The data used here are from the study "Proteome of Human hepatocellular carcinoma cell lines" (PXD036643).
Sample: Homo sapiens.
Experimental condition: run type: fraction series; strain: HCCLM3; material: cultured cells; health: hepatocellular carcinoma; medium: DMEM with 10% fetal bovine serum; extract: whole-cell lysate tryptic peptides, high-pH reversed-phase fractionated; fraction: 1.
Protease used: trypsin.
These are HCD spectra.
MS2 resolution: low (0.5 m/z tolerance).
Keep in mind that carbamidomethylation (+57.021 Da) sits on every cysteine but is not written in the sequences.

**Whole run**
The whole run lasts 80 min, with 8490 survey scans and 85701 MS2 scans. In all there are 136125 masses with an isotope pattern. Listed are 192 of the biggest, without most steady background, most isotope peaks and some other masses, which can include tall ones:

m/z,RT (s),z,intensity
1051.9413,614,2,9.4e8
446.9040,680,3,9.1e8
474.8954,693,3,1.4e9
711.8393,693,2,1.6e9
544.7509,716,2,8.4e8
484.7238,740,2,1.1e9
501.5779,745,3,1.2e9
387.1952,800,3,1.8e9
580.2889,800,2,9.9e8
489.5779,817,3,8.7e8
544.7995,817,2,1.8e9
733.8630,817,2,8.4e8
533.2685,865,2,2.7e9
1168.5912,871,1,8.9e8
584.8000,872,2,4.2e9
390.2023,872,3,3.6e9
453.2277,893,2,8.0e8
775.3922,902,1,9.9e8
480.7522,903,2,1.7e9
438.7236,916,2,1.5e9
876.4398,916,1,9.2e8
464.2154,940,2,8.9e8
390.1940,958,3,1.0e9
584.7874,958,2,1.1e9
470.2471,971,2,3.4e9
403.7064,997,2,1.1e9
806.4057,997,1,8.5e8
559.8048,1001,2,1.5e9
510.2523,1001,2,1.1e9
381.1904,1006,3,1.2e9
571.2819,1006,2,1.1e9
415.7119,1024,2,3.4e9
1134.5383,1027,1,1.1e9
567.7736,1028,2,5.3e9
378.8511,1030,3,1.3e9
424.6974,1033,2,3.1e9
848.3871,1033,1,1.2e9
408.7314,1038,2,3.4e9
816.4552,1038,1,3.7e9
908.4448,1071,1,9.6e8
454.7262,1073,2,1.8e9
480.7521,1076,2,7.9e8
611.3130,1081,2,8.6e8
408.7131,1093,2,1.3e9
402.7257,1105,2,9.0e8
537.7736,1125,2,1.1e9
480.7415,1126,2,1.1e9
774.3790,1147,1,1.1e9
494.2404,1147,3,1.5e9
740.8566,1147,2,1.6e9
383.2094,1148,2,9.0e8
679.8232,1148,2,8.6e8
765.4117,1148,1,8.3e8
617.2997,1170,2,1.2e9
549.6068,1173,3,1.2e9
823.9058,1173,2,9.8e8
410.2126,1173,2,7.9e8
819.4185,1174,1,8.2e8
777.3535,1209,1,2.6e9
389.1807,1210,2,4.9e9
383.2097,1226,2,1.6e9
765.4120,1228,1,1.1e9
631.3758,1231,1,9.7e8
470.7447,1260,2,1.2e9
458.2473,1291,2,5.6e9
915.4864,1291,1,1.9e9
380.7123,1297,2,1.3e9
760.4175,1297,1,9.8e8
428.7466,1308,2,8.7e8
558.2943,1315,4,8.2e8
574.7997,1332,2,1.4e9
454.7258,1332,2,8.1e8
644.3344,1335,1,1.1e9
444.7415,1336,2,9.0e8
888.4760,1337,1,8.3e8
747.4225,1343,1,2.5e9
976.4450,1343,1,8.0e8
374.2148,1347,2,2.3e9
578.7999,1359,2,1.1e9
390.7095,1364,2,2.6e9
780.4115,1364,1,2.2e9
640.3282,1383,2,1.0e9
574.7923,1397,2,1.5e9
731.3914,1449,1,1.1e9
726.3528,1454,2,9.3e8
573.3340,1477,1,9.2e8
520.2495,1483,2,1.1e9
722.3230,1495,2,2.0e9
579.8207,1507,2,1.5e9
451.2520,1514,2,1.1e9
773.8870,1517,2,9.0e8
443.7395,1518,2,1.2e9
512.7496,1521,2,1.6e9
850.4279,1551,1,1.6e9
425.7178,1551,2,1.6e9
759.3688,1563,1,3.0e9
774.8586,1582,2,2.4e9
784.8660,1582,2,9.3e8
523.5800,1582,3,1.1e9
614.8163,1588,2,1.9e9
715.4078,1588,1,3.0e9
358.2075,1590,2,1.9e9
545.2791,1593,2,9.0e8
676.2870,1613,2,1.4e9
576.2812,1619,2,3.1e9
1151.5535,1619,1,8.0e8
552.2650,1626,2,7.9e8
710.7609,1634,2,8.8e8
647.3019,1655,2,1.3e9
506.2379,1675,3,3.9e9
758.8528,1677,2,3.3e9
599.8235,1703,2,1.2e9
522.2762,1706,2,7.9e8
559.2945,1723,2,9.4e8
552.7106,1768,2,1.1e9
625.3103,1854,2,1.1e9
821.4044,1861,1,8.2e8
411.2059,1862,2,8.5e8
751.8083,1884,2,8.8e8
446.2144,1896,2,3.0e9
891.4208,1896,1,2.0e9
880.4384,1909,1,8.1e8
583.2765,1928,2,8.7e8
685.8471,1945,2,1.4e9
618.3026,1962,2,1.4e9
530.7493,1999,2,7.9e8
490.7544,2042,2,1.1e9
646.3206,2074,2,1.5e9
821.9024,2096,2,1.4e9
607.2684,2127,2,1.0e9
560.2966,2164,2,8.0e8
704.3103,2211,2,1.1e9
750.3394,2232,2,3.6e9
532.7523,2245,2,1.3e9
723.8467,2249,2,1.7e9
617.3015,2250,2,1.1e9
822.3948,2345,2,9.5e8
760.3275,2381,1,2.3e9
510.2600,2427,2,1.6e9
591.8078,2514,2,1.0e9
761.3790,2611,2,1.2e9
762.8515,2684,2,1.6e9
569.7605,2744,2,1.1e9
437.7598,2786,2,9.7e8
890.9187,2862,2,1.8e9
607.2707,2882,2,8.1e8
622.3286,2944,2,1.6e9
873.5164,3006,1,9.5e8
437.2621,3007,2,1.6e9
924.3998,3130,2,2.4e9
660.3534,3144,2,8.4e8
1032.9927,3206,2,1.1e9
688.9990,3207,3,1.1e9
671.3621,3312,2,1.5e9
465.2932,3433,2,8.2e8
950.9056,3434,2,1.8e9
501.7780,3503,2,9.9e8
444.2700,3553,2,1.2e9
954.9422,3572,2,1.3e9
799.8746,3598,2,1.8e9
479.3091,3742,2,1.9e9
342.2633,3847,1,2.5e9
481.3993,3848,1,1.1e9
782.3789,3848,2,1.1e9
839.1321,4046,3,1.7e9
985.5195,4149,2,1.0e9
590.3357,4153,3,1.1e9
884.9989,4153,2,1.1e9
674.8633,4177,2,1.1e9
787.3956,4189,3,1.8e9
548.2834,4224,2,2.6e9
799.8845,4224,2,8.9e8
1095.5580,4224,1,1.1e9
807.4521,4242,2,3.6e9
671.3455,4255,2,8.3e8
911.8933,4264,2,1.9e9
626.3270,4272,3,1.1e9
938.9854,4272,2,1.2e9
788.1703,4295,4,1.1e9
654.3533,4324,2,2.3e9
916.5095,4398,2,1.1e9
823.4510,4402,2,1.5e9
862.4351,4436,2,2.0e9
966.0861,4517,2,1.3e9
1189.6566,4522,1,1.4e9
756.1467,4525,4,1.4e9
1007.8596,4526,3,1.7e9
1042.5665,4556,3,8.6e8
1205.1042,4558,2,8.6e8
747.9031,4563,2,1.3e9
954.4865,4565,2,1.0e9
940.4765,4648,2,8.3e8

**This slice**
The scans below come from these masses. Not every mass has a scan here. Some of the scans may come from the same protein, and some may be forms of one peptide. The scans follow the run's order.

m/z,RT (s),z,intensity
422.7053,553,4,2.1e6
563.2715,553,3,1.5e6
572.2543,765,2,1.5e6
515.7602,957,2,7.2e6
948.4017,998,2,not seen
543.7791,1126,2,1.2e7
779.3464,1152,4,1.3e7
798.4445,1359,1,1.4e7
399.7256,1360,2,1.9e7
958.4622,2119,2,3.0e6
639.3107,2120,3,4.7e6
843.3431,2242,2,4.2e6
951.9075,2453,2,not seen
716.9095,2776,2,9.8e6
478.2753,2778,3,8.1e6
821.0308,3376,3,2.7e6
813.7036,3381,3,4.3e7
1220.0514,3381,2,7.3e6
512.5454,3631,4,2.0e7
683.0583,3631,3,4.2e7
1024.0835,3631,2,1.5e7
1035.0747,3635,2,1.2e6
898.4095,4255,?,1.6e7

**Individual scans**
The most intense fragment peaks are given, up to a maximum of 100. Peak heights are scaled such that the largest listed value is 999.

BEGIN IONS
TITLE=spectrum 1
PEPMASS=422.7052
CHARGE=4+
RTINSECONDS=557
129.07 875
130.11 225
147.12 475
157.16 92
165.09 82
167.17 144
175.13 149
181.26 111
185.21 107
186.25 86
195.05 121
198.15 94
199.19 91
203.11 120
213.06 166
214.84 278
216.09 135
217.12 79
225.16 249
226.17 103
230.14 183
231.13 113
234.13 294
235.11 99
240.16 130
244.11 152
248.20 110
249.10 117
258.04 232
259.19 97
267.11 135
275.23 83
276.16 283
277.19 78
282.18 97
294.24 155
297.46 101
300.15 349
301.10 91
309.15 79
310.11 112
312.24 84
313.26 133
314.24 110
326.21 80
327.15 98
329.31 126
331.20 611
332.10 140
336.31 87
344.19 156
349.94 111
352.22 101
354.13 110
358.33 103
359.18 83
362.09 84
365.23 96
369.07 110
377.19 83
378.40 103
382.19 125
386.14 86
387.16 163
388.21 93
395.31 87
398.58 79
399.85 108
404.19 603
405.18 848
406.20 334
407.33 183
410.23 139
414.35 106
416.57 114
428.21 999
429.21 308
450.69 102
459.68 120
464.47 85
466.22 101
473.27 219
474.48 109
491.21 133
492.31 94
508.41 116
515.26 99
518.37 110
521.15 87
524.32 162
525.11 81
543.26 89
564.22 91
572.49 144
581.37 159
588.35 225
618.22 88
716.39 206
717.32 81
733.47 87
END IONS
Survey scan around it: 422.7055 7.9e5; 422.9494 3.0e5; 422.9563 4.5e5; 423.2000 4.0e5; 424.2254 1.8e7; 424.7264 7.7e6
Best hit: HSHEKPDSENVPPSK
Assignment confidence: 99%
Protein: Pleckstrin homology domain-containing family A member 6 (PLEKHA6, Q9Y2H5)
Assignments:
mz,ion
129.07,y1-H2O
147.12,y1
225.16,b2
234.13,y2
331.20,y3
362.09,b3
428.21,y4
459.68,b8^2+
491.21,b4
524.32,b9^2+
581.37,b10^2+
716.39,b6
717.32,b6 iso1

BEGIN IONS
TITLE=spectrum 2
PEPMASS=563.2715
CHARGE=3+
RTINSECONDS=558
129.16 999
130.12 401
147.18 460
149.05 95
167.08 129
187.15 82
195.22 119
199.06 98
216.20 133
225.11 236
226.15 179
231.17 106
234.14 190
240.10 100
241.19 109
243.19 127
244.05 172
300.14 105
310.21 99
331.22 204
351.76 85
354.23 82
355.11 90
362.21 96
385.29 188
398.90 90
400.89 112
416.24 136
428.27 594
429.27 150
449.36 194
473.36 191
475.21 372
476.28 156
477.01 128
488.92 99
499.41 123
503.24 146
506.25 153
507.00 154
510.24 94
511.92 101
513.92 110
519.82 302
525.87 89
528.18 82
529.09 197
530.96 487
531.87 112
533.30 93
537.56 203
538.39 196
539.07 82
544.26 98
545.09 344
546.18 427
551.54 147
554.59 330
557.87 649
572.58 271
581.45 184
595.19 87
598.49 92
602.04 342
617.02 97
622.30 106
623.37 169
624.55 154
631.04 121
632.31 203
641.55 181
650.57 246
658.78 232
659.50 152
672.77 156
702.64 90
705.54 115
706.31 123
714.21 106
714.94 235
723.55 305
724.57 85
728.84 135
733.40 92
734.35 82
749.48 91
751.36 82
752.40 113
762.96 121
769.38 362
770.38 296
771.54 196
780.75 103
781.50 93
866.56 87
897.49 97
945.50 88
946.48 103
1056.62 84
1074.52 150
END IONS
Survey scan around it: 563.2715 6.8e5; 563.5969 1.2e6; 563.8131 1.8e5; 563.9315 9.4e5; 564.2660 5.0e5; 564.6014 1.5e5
Same neutral mass as scan 1, at another charge and at about the same time. The peaks in common include scan 1's b2, b3, b10^2+, y1, y2, y3 and y4.
Best hit: HSHEKPDSENVPPSK
Assignment confidence: 99%
Protein: Pleckstrin homology domain-containing family A member 6 (PLEKHA6, Q9Y2H5)
Assignments:
mz,ion
129.16,y1-H2O
147.18,y1
216.20,y2-H2O
225.11,b2
234.14,y2
310.21,b5^2+
331.22,y3
362.21,b3
416.24,b7^2+
428.27,y4
581.45,b10^2+
623.37,y6-H2O
631.04,b11^2+
723.55,y13-H2O^2+

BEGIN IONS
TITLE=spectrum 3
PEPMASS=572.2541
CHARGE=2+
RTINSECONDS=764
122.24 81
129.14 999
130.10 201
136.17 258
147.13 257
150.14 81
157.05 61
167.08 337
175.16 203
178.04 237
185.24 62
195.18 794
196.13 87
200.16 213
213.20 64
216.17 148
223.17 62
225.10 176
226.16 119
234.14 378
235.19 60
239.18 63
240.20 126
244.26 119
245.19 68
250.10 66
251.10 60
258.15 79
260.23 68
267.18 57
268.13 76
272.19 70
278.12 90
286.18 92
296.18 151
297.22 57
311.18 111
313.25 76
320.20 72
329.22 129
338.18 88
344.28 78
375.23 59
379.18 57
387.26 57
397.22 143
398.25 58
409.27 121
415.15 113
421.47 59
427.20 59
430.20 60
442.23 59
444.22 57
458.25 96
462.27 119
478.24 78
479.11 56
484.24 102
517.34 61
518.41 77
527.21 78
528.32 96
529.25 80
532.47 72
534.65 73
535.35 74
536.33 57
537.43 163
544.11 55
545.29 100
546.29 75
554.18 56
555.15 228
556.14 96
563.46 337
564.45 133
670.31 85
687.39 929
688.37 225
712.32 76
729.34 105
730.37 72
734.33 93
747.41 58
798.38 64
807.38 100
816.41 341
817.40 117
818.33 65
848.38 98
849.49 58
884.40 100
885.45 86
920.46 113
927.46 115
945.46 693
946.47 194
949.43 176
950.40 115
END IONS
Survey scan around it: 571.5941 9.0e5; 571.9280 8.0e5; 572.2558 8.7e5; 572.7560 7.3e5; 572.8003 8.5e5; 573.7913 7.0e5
Best hit: GHTNYSSYSK
Assignment confidence: 99%
Protein: Retinoic acid-induced protein 1 (RAI1, Q7Z5J4)
Assignments:
mz,ion
129.14,y1-H2O
136.17,imm Y
147.13,y1
167.08,a2
195.18,b2
216.17,y2-H2O
234.14,y2
268.13,a3
278.12,b3-H2O
286.18,y5^2+
296.18,b3
379.18,y3-H2O
397.22,y3
484.24,y4
545.29,a5
555.15,b5-H2O
556.14,b5-H2O iso1
563.46,p-H2O^2+
729.34,b7-H2O
734.33,y6
747.41,b7
848.38,y7
849.49,y7 iso1
949.43,y8
950.40,y8 iso1

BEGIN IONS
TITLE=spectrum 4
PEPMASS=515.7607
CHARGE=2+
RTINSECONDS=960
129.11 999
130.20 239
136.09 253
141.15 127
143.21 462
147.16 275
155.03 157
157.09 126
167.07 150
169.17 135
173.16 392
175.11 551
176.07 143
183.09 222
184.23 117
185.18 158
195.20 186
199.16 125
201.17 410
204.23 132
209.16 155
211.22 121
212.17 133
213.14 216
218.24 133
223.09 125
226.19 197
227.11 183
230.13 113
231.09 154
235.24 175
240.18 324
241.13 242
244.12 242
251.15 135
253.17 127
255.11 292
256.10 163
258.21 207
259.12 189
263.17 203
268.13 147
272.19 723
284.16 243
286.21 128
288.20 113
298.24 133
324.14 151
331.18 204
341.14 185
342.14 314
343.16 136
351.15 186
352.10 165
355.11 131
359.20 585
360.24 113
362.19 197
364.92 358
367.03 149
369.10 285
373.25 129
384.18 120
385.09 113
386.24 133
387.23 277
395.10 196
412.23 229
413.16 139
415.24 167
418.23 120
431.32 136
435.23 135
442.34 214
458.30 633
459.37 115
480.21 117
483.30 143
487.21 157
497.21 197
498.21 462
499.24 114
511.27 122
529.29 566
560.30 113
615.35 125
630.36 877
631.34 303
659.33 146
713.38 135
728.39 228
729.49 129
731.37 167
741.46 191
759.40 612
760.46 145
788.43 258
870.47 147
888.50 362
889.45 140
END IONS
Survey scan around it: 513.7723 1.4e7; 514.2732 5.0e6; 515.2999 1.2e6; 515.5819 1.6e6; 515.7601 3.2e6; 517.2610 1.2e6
Best hit: AAEETAVSPR
Assignment confidence: 99%
Protein: Protein PAXX (PAXX, Q9BUH6)
Assignments:
mz,ion
143.21,b2
157.09,y1-H2O
175.11,y1
244.12,a3
255.11,y2-NH3 or b3-NH3
272.19,y2 or b3
359.20,y3
360.24,y3 iso1
458.30,y4
459.37,y4 iso1
529.29,y5
630.36,y6
631.34,y6 iso1
759.40,y7
760.46,y7 iso1
870.47,y8-H2O
888.50,y8
889.45,y8 iso1

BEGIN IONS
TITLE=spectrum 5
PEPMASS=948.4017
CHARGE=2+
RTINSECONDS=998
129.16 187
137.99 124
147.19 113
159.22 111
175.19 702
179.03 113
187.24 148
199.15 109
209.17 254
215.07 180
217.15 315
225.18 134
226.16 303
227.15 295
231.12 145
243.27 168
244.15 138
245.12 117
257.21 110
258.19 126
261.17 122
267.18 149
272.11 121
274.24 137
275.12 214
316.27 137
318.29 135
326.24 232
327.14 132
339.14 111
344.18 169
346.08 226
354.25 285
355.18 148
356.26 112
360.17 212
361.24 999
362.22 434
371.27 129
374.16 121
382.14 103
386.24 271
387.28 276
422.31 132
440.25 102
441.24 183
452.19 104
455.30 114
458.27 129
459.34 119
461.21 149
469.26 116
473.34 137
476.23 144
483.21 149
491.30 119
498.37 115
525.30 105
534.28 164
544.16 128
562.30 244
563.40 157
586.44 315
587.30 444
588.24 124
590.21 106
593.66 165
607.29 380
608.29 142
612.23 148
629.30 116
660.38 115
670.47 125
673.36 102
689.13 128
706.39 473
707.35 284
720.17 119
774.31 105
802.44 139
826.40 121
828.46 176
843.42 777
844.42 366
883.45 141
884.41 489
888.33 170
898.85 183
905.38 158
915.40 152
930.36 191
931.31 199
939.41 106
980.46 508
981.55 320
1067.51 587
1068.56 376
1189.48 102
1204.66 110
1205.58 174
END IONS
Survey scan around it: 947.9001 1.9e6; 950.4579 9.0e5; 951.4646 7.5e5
Best hit: TDTEDEHSHHVMDSVR as its M+1 isotope
Assignment confidence: 99%
Protein: Tetratricopeptide repeat protein 5 (TTC5, Q8N0Z6)
Assignments:
mz,ion
175.19,y1
199.15,b2-H2O
217.15,b2
257.21,y2-NH3
274.24,y2
318.29,b3
344.18,y3-NH3
361.24,y3
458.27,y4-H2O or b8^2+
476.23,y4
534.28,y9^2+ or a5
544.16,b5-H2O
562.30,b5
607.29,y5
608.29,y5 iso1
706.39,y6
707.35,y6 iso1
826.40,y7-NH3
828.46,b7
843.42,y7
844.42,y7 iso1
915.40,b8
980.46,y8
981.55,y8 iso1
1067.51,y9
1068.56,y9 iso1
1189.48,b10
1204.66,y10

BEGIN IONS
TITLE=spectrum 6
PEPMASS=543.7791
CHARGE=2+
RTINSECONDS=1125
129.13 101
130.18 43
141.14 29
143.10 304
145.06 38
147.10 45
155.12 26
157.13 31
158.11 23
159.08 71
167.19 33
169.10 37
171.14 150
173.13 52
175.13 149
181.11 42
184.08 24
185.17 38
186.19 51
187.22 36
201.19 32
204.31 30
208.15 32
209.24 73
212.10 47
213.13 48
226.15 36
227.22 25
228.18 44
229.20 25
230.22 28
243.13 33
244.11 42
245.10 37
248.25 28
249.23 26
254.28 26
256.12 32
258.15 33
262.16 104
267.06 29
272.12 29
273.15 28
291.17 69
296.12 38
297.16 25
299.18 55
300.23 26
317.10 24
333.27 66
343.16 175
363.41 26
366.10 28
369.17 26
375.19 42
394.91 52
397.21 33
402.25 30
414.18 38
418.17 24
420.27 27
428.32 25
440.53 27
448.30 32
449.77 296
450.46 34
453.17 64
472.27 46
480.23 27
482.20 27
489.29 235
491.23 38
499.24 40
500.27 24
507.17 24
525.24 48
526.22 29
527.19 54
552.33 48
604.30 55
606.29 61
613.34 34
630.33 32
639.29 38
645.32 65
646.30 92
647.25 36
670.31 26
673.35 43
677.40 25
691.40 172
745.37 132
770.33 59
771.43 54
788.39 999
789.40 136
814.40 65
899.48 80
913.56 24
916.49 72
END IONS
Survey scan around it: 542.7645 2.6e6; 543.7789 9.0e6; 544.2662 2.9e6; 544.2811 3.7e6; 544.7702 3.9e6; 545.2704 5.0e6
Best hit: AVQPSDNISR
Assignment confidence: 99%
Protein: Pleckstrin homology domain-containing family A member 6 (PLEKHA6, Q9Y2H5)
Assignments:
mz,ion
143.10,a2
157.13,y1-H2O
171.14,b2
175.13,y1
244.11,y2-H2O
262.16,y2
299.18,b3
375.19,y3
449.77,y8-H2O^2+
472.27,y4-NH3
489.29,y4
604.30,y5
673.35,y6-H2O
691.40,y6
788.39,y7
789.40,y7 iso1
916.49,y8

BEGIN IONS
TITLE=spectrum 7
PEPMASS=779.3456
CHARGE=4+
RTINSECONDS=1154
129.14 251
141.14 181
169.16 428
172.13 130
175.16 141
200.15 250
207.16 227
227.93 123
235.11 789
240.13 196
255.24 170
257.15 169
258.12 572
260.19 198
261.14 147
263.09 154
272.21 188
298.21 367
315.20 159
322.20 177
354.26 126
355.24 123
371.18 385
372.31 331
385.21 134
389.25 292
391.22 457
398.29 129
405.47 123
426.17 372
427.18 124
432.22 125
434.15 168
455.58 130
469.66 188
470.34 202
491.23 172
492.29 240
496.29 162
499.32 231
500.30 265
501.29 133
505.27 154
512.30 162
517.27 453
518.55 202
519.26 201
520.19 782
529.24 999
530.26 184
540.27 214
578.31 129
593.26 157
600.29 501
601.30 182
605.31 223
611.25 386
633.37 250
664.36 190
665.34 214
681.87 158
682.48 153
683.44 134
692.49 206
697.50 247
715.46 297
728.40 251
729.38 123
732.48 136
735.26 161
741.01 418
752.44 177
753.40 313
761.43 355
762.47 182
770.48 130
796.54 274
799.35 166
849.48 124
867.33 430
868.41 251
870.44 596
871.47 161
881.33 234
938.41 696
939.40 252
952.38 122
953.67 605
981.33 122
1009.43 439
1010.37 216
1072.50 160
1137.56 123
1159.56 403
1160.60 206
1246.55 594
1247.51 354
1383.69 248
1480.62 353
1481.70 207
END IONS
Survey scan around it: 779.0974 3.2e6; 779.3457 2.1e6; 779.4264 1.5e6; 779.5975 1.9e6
Best hit: AGQPHSSSDAAQAPAEQPHSSSDAAQAPCPR as its M+1 isotope
Assignment confidence: 90%
Protein: DNA-3-methyladenine glycosylase (MPG, P29372)
Assignments:
mz,ion
129.14,b2
175.16,y1
240.13,b3-NH3
257.15,b3
272.21,y2
354.26,b4
432.22,y3
434.15,b9^2+
469.66,b10^2+
491.23,b5
505.27,b11^2+
529.24,y4
530.26,y4 iso1
578.31,b6
600.29,y5
601.30,y5 iso1
665.34,b7
692.49,y13^2+
728.40,y6
729.38,y6 iso1
735.26,b8-NH3
741.01,y14^2+
752.44,b8
753.40,b16^2+
799.35,y7
867.33,b9
868.41,b9 iso1
870.44,y8
871.47,y8 iso1
938.41,b10
939.40,b10 iso1
953.67,y18^2+
1009.43,b11
1010.37,b11 iso1
1072.50,y10
1137.56,b12
1159.56,y11
1160.60,y11 iso1
1246.55,y12
1247.51,y12 iso1
1383.69,y13
1480.62,y14
1481.70,y14 iso1

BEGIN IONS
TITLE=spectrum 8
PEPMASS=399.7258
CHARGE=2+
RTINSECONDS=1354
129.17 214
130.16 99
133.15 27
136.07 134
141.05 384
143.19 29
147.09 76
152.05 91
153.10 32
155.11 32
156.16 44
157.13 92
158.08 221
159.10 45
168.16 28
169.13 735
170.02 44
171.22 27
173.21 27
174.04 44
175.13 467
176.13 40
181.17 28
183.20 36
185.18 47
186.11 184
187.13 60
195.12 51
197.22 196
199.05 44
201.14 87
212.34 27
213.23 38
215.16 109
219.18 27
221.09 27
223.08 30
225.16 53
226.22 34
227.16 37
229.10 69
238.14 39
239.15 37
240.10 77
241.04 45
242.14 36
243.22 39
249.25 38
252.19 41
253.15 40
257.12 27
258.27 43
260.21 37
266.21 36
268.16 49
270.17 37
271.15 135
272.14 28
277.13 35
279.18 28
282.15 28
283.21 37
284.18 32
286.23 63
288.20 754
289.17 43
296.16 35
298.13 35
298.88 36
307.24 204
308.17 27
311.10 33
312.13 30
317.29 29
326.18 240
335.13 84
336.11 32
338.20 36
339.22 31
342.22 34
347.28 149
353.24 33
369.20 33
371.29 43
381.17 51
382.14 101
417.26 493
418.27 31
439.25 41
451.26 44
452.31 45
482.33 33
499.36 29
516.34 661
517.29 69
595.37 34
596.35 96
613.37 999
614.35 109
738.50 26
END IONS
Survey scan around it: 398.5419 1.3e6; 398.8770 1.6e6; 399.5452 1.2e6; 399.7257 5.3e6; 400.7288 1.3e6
Best hit: ANPVEIR
Assignment confidence: 98%
Protein: 60 kDa heat shock protein, mitochondrial (HSPD1, P10809)
Assignments:
mz,ion
157.13,y1-H2O
158.08,a2 or y1-NH3
168.16,b2-H2O
169.13,b2-NH3
175.13,y1
186.11,b2
266.21,b3-NH3
270.17,y2-H2O
271.15,y2-NH3
283.21,b3
288.20,y2
307.24,y5^2+
382.14,b4
417.26,y3
418.27,y3 iso1
516.34,y4
517.29,y4 iso1
595.37,y5-H2O
596.35,y5-NH3 or a6
613.37,y5
614.35,y5 iso1

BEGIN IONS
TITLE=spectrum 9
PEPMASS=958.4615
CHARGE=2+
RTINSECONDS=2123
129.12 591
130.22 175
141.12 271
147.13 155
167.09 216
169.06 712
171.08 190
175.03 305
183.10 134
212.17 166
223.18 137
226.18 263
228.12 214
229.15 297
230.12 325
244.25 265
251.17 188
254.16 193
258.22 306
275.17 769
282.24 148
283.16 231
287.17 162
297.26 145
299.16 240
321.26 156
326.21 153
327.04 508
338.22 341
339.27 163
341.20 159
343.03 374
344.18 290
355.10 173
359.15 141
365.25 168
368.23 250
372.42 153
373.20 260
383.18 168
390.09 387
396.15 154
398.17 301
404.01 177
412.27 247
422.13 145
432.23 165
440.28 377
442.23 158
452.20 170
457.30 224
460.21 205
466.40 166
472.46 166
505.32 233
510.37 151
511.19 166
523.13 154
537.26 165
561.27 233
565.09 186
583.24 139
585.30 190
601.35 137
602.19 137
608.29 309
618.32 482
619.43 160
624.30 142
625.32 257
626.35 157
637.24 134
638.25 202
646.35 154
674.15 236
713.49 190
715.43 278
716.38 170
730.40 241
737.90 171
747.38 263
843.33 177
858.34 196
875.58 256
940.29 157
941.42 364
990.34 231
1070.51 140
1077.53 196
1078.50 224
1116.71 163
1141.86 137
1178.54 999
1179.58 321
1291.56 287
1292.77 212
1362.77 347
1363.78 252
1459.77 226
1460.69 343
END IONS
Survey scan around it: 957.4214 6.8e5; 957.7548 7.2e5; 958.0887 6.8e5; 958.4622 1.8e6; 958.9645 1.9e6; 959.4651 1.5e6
Best hit: GGIDNPAITSDQELDDKK
Assignment confidence: 99%
Protein: Rho GTPase-activating protein 5 (ARHGAP5, Q13017)
Assignments:
mz,ion
129.12,y1-H2O
147.13,y1
228.12,b3
275.17,y2
343.03,b4
373.20,y3-NH3
390.09,y3
457.30,b5
505.32,y4
537.26,b6-NH3
608.29,b7-NH3
618.32,y5
619.43,y5 iso1
625.32,b7
646.35,y11^2+
730.40,y13^2+ or y6-NH3
747.38,y6
858.34,y7-NH3
990.34,y8
1077.53,y9
1178.54,y10
1179.58,y10 iso1
1291.56,y11
1362.77,y12
1363.78,y12 iso1
1459.77,y13

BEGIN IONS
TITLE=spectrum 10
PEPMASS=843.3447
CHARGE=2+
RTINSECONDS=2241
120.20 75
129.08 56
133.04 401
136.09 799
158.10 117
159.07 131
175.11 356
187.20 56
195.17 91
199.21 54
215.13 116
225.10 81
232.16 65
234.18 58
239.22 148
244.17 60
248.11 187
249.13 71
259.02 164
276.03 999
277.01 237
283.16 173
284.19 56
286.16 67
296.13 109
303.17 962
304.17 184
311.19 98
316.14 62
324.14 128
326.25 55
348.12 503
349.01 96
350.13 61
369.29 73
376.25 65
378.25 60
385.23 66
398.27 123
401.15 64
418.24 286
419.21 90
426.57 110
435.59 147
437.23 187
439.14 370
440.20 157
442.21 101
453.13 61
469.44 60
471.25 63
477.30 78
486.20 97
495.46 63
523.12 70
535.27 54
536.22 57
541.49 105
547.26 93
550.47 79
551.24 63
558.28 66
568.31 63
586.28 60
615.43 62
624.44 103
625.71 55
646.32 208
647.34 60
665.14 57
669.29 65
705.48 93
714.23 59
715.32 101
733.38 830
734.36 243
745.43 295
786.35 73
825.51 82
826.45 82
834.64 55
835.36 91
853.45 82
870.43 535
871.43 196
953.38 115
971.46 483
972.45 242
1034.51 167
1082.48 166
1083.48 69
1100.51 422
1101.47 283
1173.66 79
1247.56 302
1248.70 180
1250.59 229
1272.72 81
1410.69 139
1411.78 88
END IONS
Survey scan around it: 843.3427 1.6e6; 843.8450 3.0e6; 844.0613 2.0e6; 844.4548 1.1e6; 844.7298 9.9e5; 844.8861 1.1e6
Best hit: DCYFETHSVEDAGR
Assignment confidence: 99%
Protein: Tetratricopeptide repeat protein 5 (TTC5, Q8N0Z6)
Assignments:
mz,ion
120.20,imm F
136.09,imm Y
158.10,y1-NH3
175.11,y1
215.13,y2-NH3
232.16,y2
248.11,a2
276.03,b2
286.16,y3-NH3
303.17,y3
401.15,y4-NH3
418.24,y4
419.21,y4 iso1
439.14,b3
486.20,y9^2+
547.26,y5
558.28,a4
568.31,b4-H2O
586.28,b4
624.44,y11^2+
646.32,y6
647.34,y6 iso1
715.32,b5 or y7-H2O
733.38,y7
734.36,y7 iso1
870.43,y8
871.43,y8 iso1
953.38,b7
971.46,y9
972.45,y9 iso1
1082.48,y10-H2O
1100.51,y10
1101.47,y10 iso1
1247.56,y11
1248.70,y11 iso1
1410.69,y12
1411.78,y12 iso1

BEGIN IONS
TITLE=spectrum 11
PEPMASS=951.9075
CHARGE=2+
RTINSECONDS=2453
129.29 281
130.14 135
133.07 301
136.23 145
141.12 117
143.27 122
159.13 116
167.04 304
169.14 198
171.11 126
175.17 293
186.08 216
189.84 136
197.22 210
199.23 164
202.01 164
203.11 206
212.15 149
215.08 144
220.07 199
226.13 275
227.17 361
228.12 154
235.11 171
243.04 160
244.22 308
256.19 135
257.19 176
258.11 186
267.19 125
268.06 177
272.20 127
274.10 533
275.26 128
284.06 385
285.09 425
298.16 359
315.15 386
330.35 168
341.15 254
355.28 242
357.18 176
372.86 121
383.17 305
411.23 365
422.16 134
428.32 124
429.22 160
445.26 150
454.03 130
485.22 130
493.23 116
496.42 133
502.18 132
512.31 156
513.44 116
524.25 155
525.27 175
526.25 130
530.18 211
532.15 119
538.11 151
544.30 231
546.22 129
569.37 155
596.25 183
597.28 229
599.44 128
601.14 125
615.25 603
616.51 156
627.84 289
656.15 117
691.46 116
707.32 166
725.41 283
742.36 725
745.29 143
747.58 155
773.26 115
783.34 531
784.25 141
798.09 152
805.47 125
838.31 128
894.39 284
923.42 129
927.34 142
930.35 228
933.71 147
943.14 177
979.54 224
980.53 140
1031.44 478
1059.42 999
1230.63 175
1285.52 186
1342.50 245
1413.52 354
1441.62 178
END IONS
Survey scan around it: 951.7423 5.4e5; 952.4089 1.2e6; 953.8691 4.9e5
Best hit: SRDNGPDGMEPEGVIESN
Assignment confidence: 99%
Protein: Eukaryotic initiation factor 4A-I (EIF4A1, P60842)
Assignments:
mz,ion
133.07,y1
203.11,y2-NH3
220.07,y2
226.13,b2-H2O
227.17,b2-NH3
244.22,b2
341.15,b3-H2O
445.26,a4
502.18,a5
512.31,b5-H2O
530.18,b5
544.30,y5-NH3
742.36,b7
930.35,b9
943.14,p-H2O^2+
1059.42,b10
1285.52,b12
1342.50,b13
1441.62,b14

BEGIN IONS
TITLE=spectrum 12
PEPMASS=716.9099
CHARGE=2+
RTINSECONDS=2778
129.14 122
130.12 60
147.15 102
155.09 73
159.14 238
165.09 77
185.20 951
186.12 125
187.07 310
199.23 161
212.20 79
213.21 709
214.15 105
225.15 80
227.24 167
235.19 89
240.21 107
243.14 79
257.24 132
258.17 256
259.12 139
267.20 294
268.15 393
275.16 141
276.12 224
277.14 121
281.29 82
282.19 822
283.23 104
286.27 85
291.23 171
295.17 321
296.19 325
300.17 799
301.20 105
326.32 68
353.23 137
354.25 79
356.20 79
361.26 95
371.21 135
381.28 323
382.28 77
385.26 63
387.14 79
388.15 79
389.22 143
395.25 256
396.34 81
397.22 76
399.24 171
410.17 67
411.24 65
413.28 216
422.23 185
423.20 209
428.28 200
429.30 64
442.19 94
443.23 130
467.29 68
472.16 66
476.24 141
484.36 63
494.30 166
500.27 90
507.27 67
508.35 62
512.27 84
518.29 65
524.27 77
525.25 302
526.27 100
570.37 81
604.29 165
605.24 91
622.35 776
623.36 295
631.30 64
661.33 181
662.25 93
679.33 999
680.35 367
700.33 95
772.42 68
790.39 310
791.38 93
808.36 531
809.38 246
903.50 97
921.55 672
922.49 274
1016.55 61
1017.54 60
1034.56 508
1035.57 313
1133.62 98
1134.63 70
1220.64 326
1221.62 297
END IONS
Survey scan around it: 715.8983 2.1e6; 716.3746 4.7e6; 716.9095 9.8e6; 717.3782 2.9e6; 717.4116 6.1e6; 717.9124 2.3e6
Best hit: LVSVLLEGPPHSGK
Assignment confidence: 99%
Protein: Vesicle-fusing ATPase (NSF, P46459)
Assignments:
mz,ion
129.14,y1-H2O
147.15,y1
185.20,a2
187.07,y2-NH3
213.21,b2
282.19,b3-H2O
291.23,y3
300.17,b3
371.21,a4
381.28,b4-H2O
382.28,b4-H2O iso1
399.24,b4
410.17,y4-H2O
428.28,y4
429.30,y4 iso1
484.36,a5
494.30,b5-H2O
507.27,y5-H2O
512.27,b5
525.25,y5
526.27,y5 iso1
604.29,y6-H2O
622.35,y6
623.36,y6 iso1
661.33,y7-H2O
662.25,y7-H2O iso1
679.33,y7
680.35,y7 iso1
808.36,y8
809.38,y8 iso1
903.50,y9-H2O
921.55,y9
922.49,y9 iso1
1016.55,y10-H2O
1034.56,y10
1035.57,y10 iso1
1133.62,y11
1134.63,y11 iso1
1220.64,y12
1221.62,y12 iso1

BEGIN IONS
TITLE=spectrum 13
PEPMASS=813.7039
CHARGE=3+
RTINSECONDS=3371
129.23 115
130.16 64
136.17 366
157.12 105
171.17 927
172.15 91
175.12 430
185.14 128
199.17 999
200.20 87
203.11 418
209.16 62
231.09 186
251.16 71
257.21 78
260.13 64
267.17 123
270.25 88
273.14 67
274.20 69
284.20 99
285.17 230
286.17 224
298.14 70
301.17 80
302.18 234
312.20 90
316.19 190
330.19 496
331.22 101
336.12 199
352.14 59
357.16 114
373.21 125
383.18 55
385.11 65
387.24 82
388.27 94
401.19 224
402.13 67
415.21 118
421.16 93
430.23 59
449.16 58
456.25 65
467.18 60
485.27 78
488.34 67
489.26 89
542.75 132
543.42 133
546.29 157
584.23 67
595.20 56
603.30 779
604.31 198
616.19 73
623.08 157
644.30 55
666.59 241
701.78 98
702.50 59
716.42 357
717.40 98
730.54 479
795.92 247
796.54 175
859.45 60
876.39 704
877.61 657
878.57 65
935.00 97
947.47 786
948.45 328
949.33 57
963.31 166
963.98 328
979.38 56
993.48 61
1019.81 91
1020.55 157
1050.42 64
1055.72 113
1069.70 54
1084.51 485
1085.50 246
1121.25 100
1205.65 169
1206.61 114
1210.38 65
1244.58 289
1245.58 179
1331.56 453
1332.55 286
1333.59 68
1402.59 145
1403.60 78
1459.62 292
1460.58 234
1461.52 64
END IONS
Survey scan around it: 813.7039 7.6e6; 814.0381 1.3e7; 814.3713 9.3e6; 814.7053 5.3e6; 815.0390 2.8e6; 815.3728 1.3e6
Best hit: VVMALGDYMGASCHACIGGTNVR
Assignment confidence: 99%
Protein: Eukaryotic initiation factor 4A-I (EIF4A1, P60842)
Assignments:
mz,ion
136.17,imm Y
157.12,y1-H2O
171.17,a2
175.12,y1
199.17,b2
257.21,y2-NH3
274.20,y2
302.18,a3 or y6^2+
312.20,b3-H2O
330.19,b3
373.21,a4
383.18,b4-H2O
388.27,y3
401.19,b4
402.13,b4 iso1
489.26,y4
542.75,y10^2+
546.29,y5
603.30,y6
604.31,y6 iso1
623.08,y11^2+
666.59,y12^2+
701.78,y13^2+
716.42,y7
717.40,y7 iso1
730.54,y14^2+
795.92,y15^2+
859.45,y8-NH3
876.39,y8
935.00,y17^2+
947.47,y9
948.45,y9 iso1
963.31,y18^2+
1019.81,y19^2+
1055.72,y20^2+
1084.51,y10
1085.50,y10 iso1
1121.25,y21^2+
1244.58,y11
1245.58,y11 iso1
1331.56,y12
1332.55,y12 iso1
1402.59,y13
1403.60,y13 iso1
1459.62,y14
1460.58,y14 iso1

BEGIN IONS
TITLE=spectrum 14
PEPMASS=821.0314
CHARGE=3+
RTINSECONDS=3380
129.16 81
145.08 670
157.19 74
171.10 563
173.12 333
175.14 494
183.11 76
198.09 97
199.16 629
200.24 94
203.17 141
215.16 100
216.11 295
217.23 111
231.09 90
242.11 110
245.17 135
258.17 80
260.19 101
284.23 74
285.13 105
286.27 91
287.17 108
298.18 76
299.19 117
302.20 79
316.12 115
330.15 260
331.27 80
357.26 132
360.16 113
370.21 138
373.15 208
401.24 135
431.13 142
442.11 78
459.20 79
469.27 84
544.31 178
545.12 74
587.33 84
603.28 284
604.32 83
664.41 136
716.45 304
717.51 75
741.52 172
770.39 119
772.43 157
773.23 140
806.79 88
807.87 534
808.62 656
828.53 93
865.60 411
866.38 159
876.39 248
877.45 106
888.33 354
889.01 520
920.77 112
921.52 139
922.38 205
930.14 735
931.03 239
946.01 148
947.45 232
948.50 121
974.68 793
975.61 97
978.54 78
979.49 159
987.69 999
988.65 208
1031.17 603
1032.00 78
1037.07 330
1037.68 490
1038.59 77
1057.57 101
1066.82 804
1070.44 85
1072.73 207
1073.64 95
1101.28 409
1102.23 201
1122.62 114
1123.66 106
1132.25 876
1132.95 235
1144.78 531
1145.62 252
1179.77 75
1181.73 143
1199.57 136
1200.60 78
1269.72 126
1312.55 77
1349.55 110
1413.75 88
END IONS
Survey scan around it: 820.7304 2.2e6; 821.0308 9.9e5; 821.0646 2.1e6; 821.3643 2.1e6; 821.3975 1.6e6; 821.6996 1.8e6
Best hit: none found

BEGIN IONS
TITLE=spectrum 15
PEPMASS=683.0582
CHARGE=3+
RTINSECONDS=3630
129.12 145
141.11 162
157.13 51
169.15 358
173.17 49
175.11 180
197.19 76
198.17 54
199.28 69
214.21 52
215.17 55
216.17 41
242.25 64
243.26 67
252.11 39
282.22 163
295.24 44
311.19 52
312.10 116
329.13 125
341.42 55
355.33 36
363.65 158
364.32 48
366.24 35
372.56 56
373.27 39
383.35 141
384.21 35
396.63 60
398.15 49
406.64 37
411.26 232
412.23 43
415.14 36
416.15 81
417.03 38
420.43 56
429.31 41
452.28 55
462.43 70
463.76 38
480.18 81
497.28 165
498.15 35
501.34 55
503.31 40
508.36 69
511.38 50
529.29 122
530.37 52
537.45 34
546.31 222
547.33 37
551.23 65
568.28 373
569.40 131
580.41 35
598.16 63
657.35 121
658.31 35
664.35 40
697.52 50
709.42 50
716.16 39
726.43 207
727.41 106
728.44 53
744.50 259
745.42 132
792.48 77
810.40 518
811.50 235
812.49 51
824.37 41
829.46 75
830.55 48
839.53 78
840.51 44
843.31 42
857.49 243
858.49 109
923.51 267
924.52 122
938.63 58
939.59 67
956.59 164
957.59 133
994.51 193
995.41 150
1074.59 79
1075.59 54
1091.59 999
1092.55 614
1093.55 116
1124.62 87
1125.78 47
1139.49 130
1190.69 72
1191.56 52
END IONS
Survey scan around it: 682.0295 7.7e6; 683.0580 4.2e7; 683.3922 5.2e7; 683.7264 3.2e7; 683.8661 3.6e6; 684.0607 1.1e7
Best hit: KISSIQSIVPALEIANAHR
Assignment confidence: 98%
Protein: 60 kDa heat shock protein, mitochondrial (HSPD1, P10809)
Assignments:
mz,ion
175.11,y1
214.21,a2
242.25,b2
311.19,b3-H2O
312.10,y2
329.13,b3 or b6^2+
383.35,y3
384.21,y3 iso1
416.15,b4
480.18,y4-NH3
497.28,y4
498.15,y4 iso1
529.29,b5
530.37,b5 iso1
546.31,y10^2+
551.23,y5-NH3
568.28,y5
569.40,y5 iso1
657.35,b6
658.31,b6 iso1
664.35,y6-NH3
726.43,b7-H2O
744.50,b7
745.42,b7 iso1
810.40,y7
811.50,y7 iso1
839.53,b8-H2O
857.49,b8
858.49,b8 iso1
923.51,y8
924.52,y8 iso1
939.59,b9-NH3
956.59,b9
994.51,y9
995.41,y9 iso1
1091.59,y10
1092.55,y10 iso1
1124.62,b11
1125.78,b11 iso1
1190.69,y11
1191.56,y11 iso1

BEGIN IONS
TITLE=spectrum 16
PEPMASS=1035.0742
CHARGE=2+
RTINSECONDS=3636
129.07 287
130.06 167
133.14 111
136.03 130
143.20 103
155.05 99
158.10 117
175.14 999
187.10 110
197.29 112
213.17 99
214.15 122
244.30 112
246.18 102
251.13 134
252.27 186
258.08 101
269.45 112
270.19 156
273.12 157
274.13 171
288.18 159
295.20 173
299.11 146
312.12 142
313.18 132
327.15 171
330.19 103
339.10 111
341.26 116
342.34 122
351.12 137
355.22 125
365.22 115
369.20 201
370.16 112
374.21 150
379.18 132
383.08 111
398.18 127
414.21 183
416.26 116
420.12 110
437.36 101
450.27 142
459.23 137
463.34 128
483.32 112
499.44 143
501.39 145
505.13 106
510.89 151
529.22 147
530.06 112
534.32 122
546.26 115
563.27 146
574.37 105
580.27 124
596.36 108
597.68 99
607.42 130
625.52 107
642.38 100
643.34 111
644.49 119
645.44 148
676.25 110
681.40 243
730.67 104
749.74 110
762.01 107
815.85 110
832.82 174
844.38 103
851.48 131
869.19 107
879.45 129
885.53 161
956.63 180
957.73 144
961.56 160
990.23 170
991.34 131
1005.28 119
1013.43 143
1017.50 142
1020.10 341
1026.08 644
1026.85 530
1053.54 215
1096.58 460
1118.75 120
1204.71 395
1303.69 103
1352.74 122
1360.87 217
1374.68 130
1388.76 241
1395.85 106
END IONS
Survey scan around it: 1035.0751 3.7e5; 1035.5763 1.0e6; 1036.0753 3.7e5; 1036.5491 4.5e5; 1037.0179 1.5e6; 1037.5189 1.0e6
Compared with scan 15, this peptide measures about 21.98 Da heavier. Recurring here: that scan's b4, b5, b9 and y1.
Best hit: KISSIQSIVPALEIANAHR with a sodium ion in place of a proton (+21.982 Da) (unlocalised)
Assignment confidence: 90%
Protein: 60 kDa heat shock protein, mitochondrial (HSPD1, P10809)
Assignments:
mz,ion
158.10,y1-NH3
175.14,y1
214.15,a2
295.20,y2-NH3
312.12,y2 or b3-NH3
365.22,y3-H2O
398.18,b4-H2O
416.26,b4
501.39,a5
529.22,b5
681.40,y6
956.63,b9
1026.08,p-H2O^2+
1096.58,y10-NH3
1388.76,b13

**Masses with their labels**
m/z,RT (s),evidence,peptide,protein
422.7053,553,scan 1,HSHEKPDSENVPPSK,PLEKHA6
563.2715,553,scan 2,HSHEKPDSENVPPSK,PLEKHA6
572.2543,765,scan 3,GHTNYSSYSK,RAI1
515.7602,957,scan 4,AAEETAVSPR,PAXX
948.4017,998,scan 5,TDTEDEHSHHVMDSVR as its M+1 isotope,TTC5
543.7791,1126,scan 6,AVQPSDNISR,PLEKHA6
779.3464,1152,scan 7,AGQPHSSSDAAQAPAEQPHSSSDAAQAPCPR as its M+1 isotope,MPG
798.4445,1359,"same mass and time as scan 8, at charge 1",ANPVEIR,HSPD1
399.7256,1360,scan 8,ANPVEIR,HSPD1
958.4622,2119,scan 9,GGIDNPAITSDQELDDKK,ARHGAP5
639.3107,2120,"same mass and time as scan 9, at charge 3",GGIDNPAITSDQELDDKK,ARHGAP5
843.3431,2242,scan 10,DCYFETHSVEDAGR,TTC5
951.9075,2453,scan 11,SRDNGPDGMEPEGVIESN,EIF4A1
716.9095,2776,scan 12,LVSVLLEGPPHSGK,NSF
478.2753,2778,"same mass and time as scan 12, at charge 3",LVSVLLEGPPHSGK,NSF
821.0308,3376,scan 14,unknown,-
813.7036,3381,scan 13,VVMALGDYMGASCHACIGGTNVR,EIF4A1
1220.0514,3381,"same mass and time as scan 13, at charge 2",VVMALGDYMGASCHACIGGTNVR,EIF4A1
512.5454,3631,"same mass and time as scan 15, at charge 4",KISSIQSIVPALEIANAHR,HSPD1
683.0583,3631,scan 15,KISSIQSIVPALEIANAHR,HSPD1
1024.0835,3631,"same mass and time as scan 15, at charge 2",KISSIQSIVPALEIANAHR,HSPD1
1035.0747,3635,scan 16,"KISSIQSIVPALEIANAHR and a sodium ion in place of a proton (+21.982 Da), position not fixed by the fragments",HSPD1
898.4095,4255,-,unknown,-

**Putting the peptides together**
- Scans 1, 2 and 6: 2 peptides of Pleckstrin homology domain-containing family A member 6 (PLEKHA6, Q9Y2H5). These scans cover residues 113-122 and 174-188 of its 1048 residues.
- Scans 5 and 10: 2 peptides of Tetratricopeptide repeat protein 5 (TTC5, Q8N0Z6). These scans cover residues 28-41 and 151-166 of its 440 residues.
- Scans 8, 15 and 16: 2 peptides of 60 kDa heat shock protein, mitochondrial (HSPD1, P10809). These scans cover residues 135-141 and 250-268 of its 573 residues.
- Scans 11 and 13: 2 peptides of Eukaryotic initiation factor 4A-I (EIF4A1, P60842). These scans cover residues 9-26 and 119-141 of its 406 residues.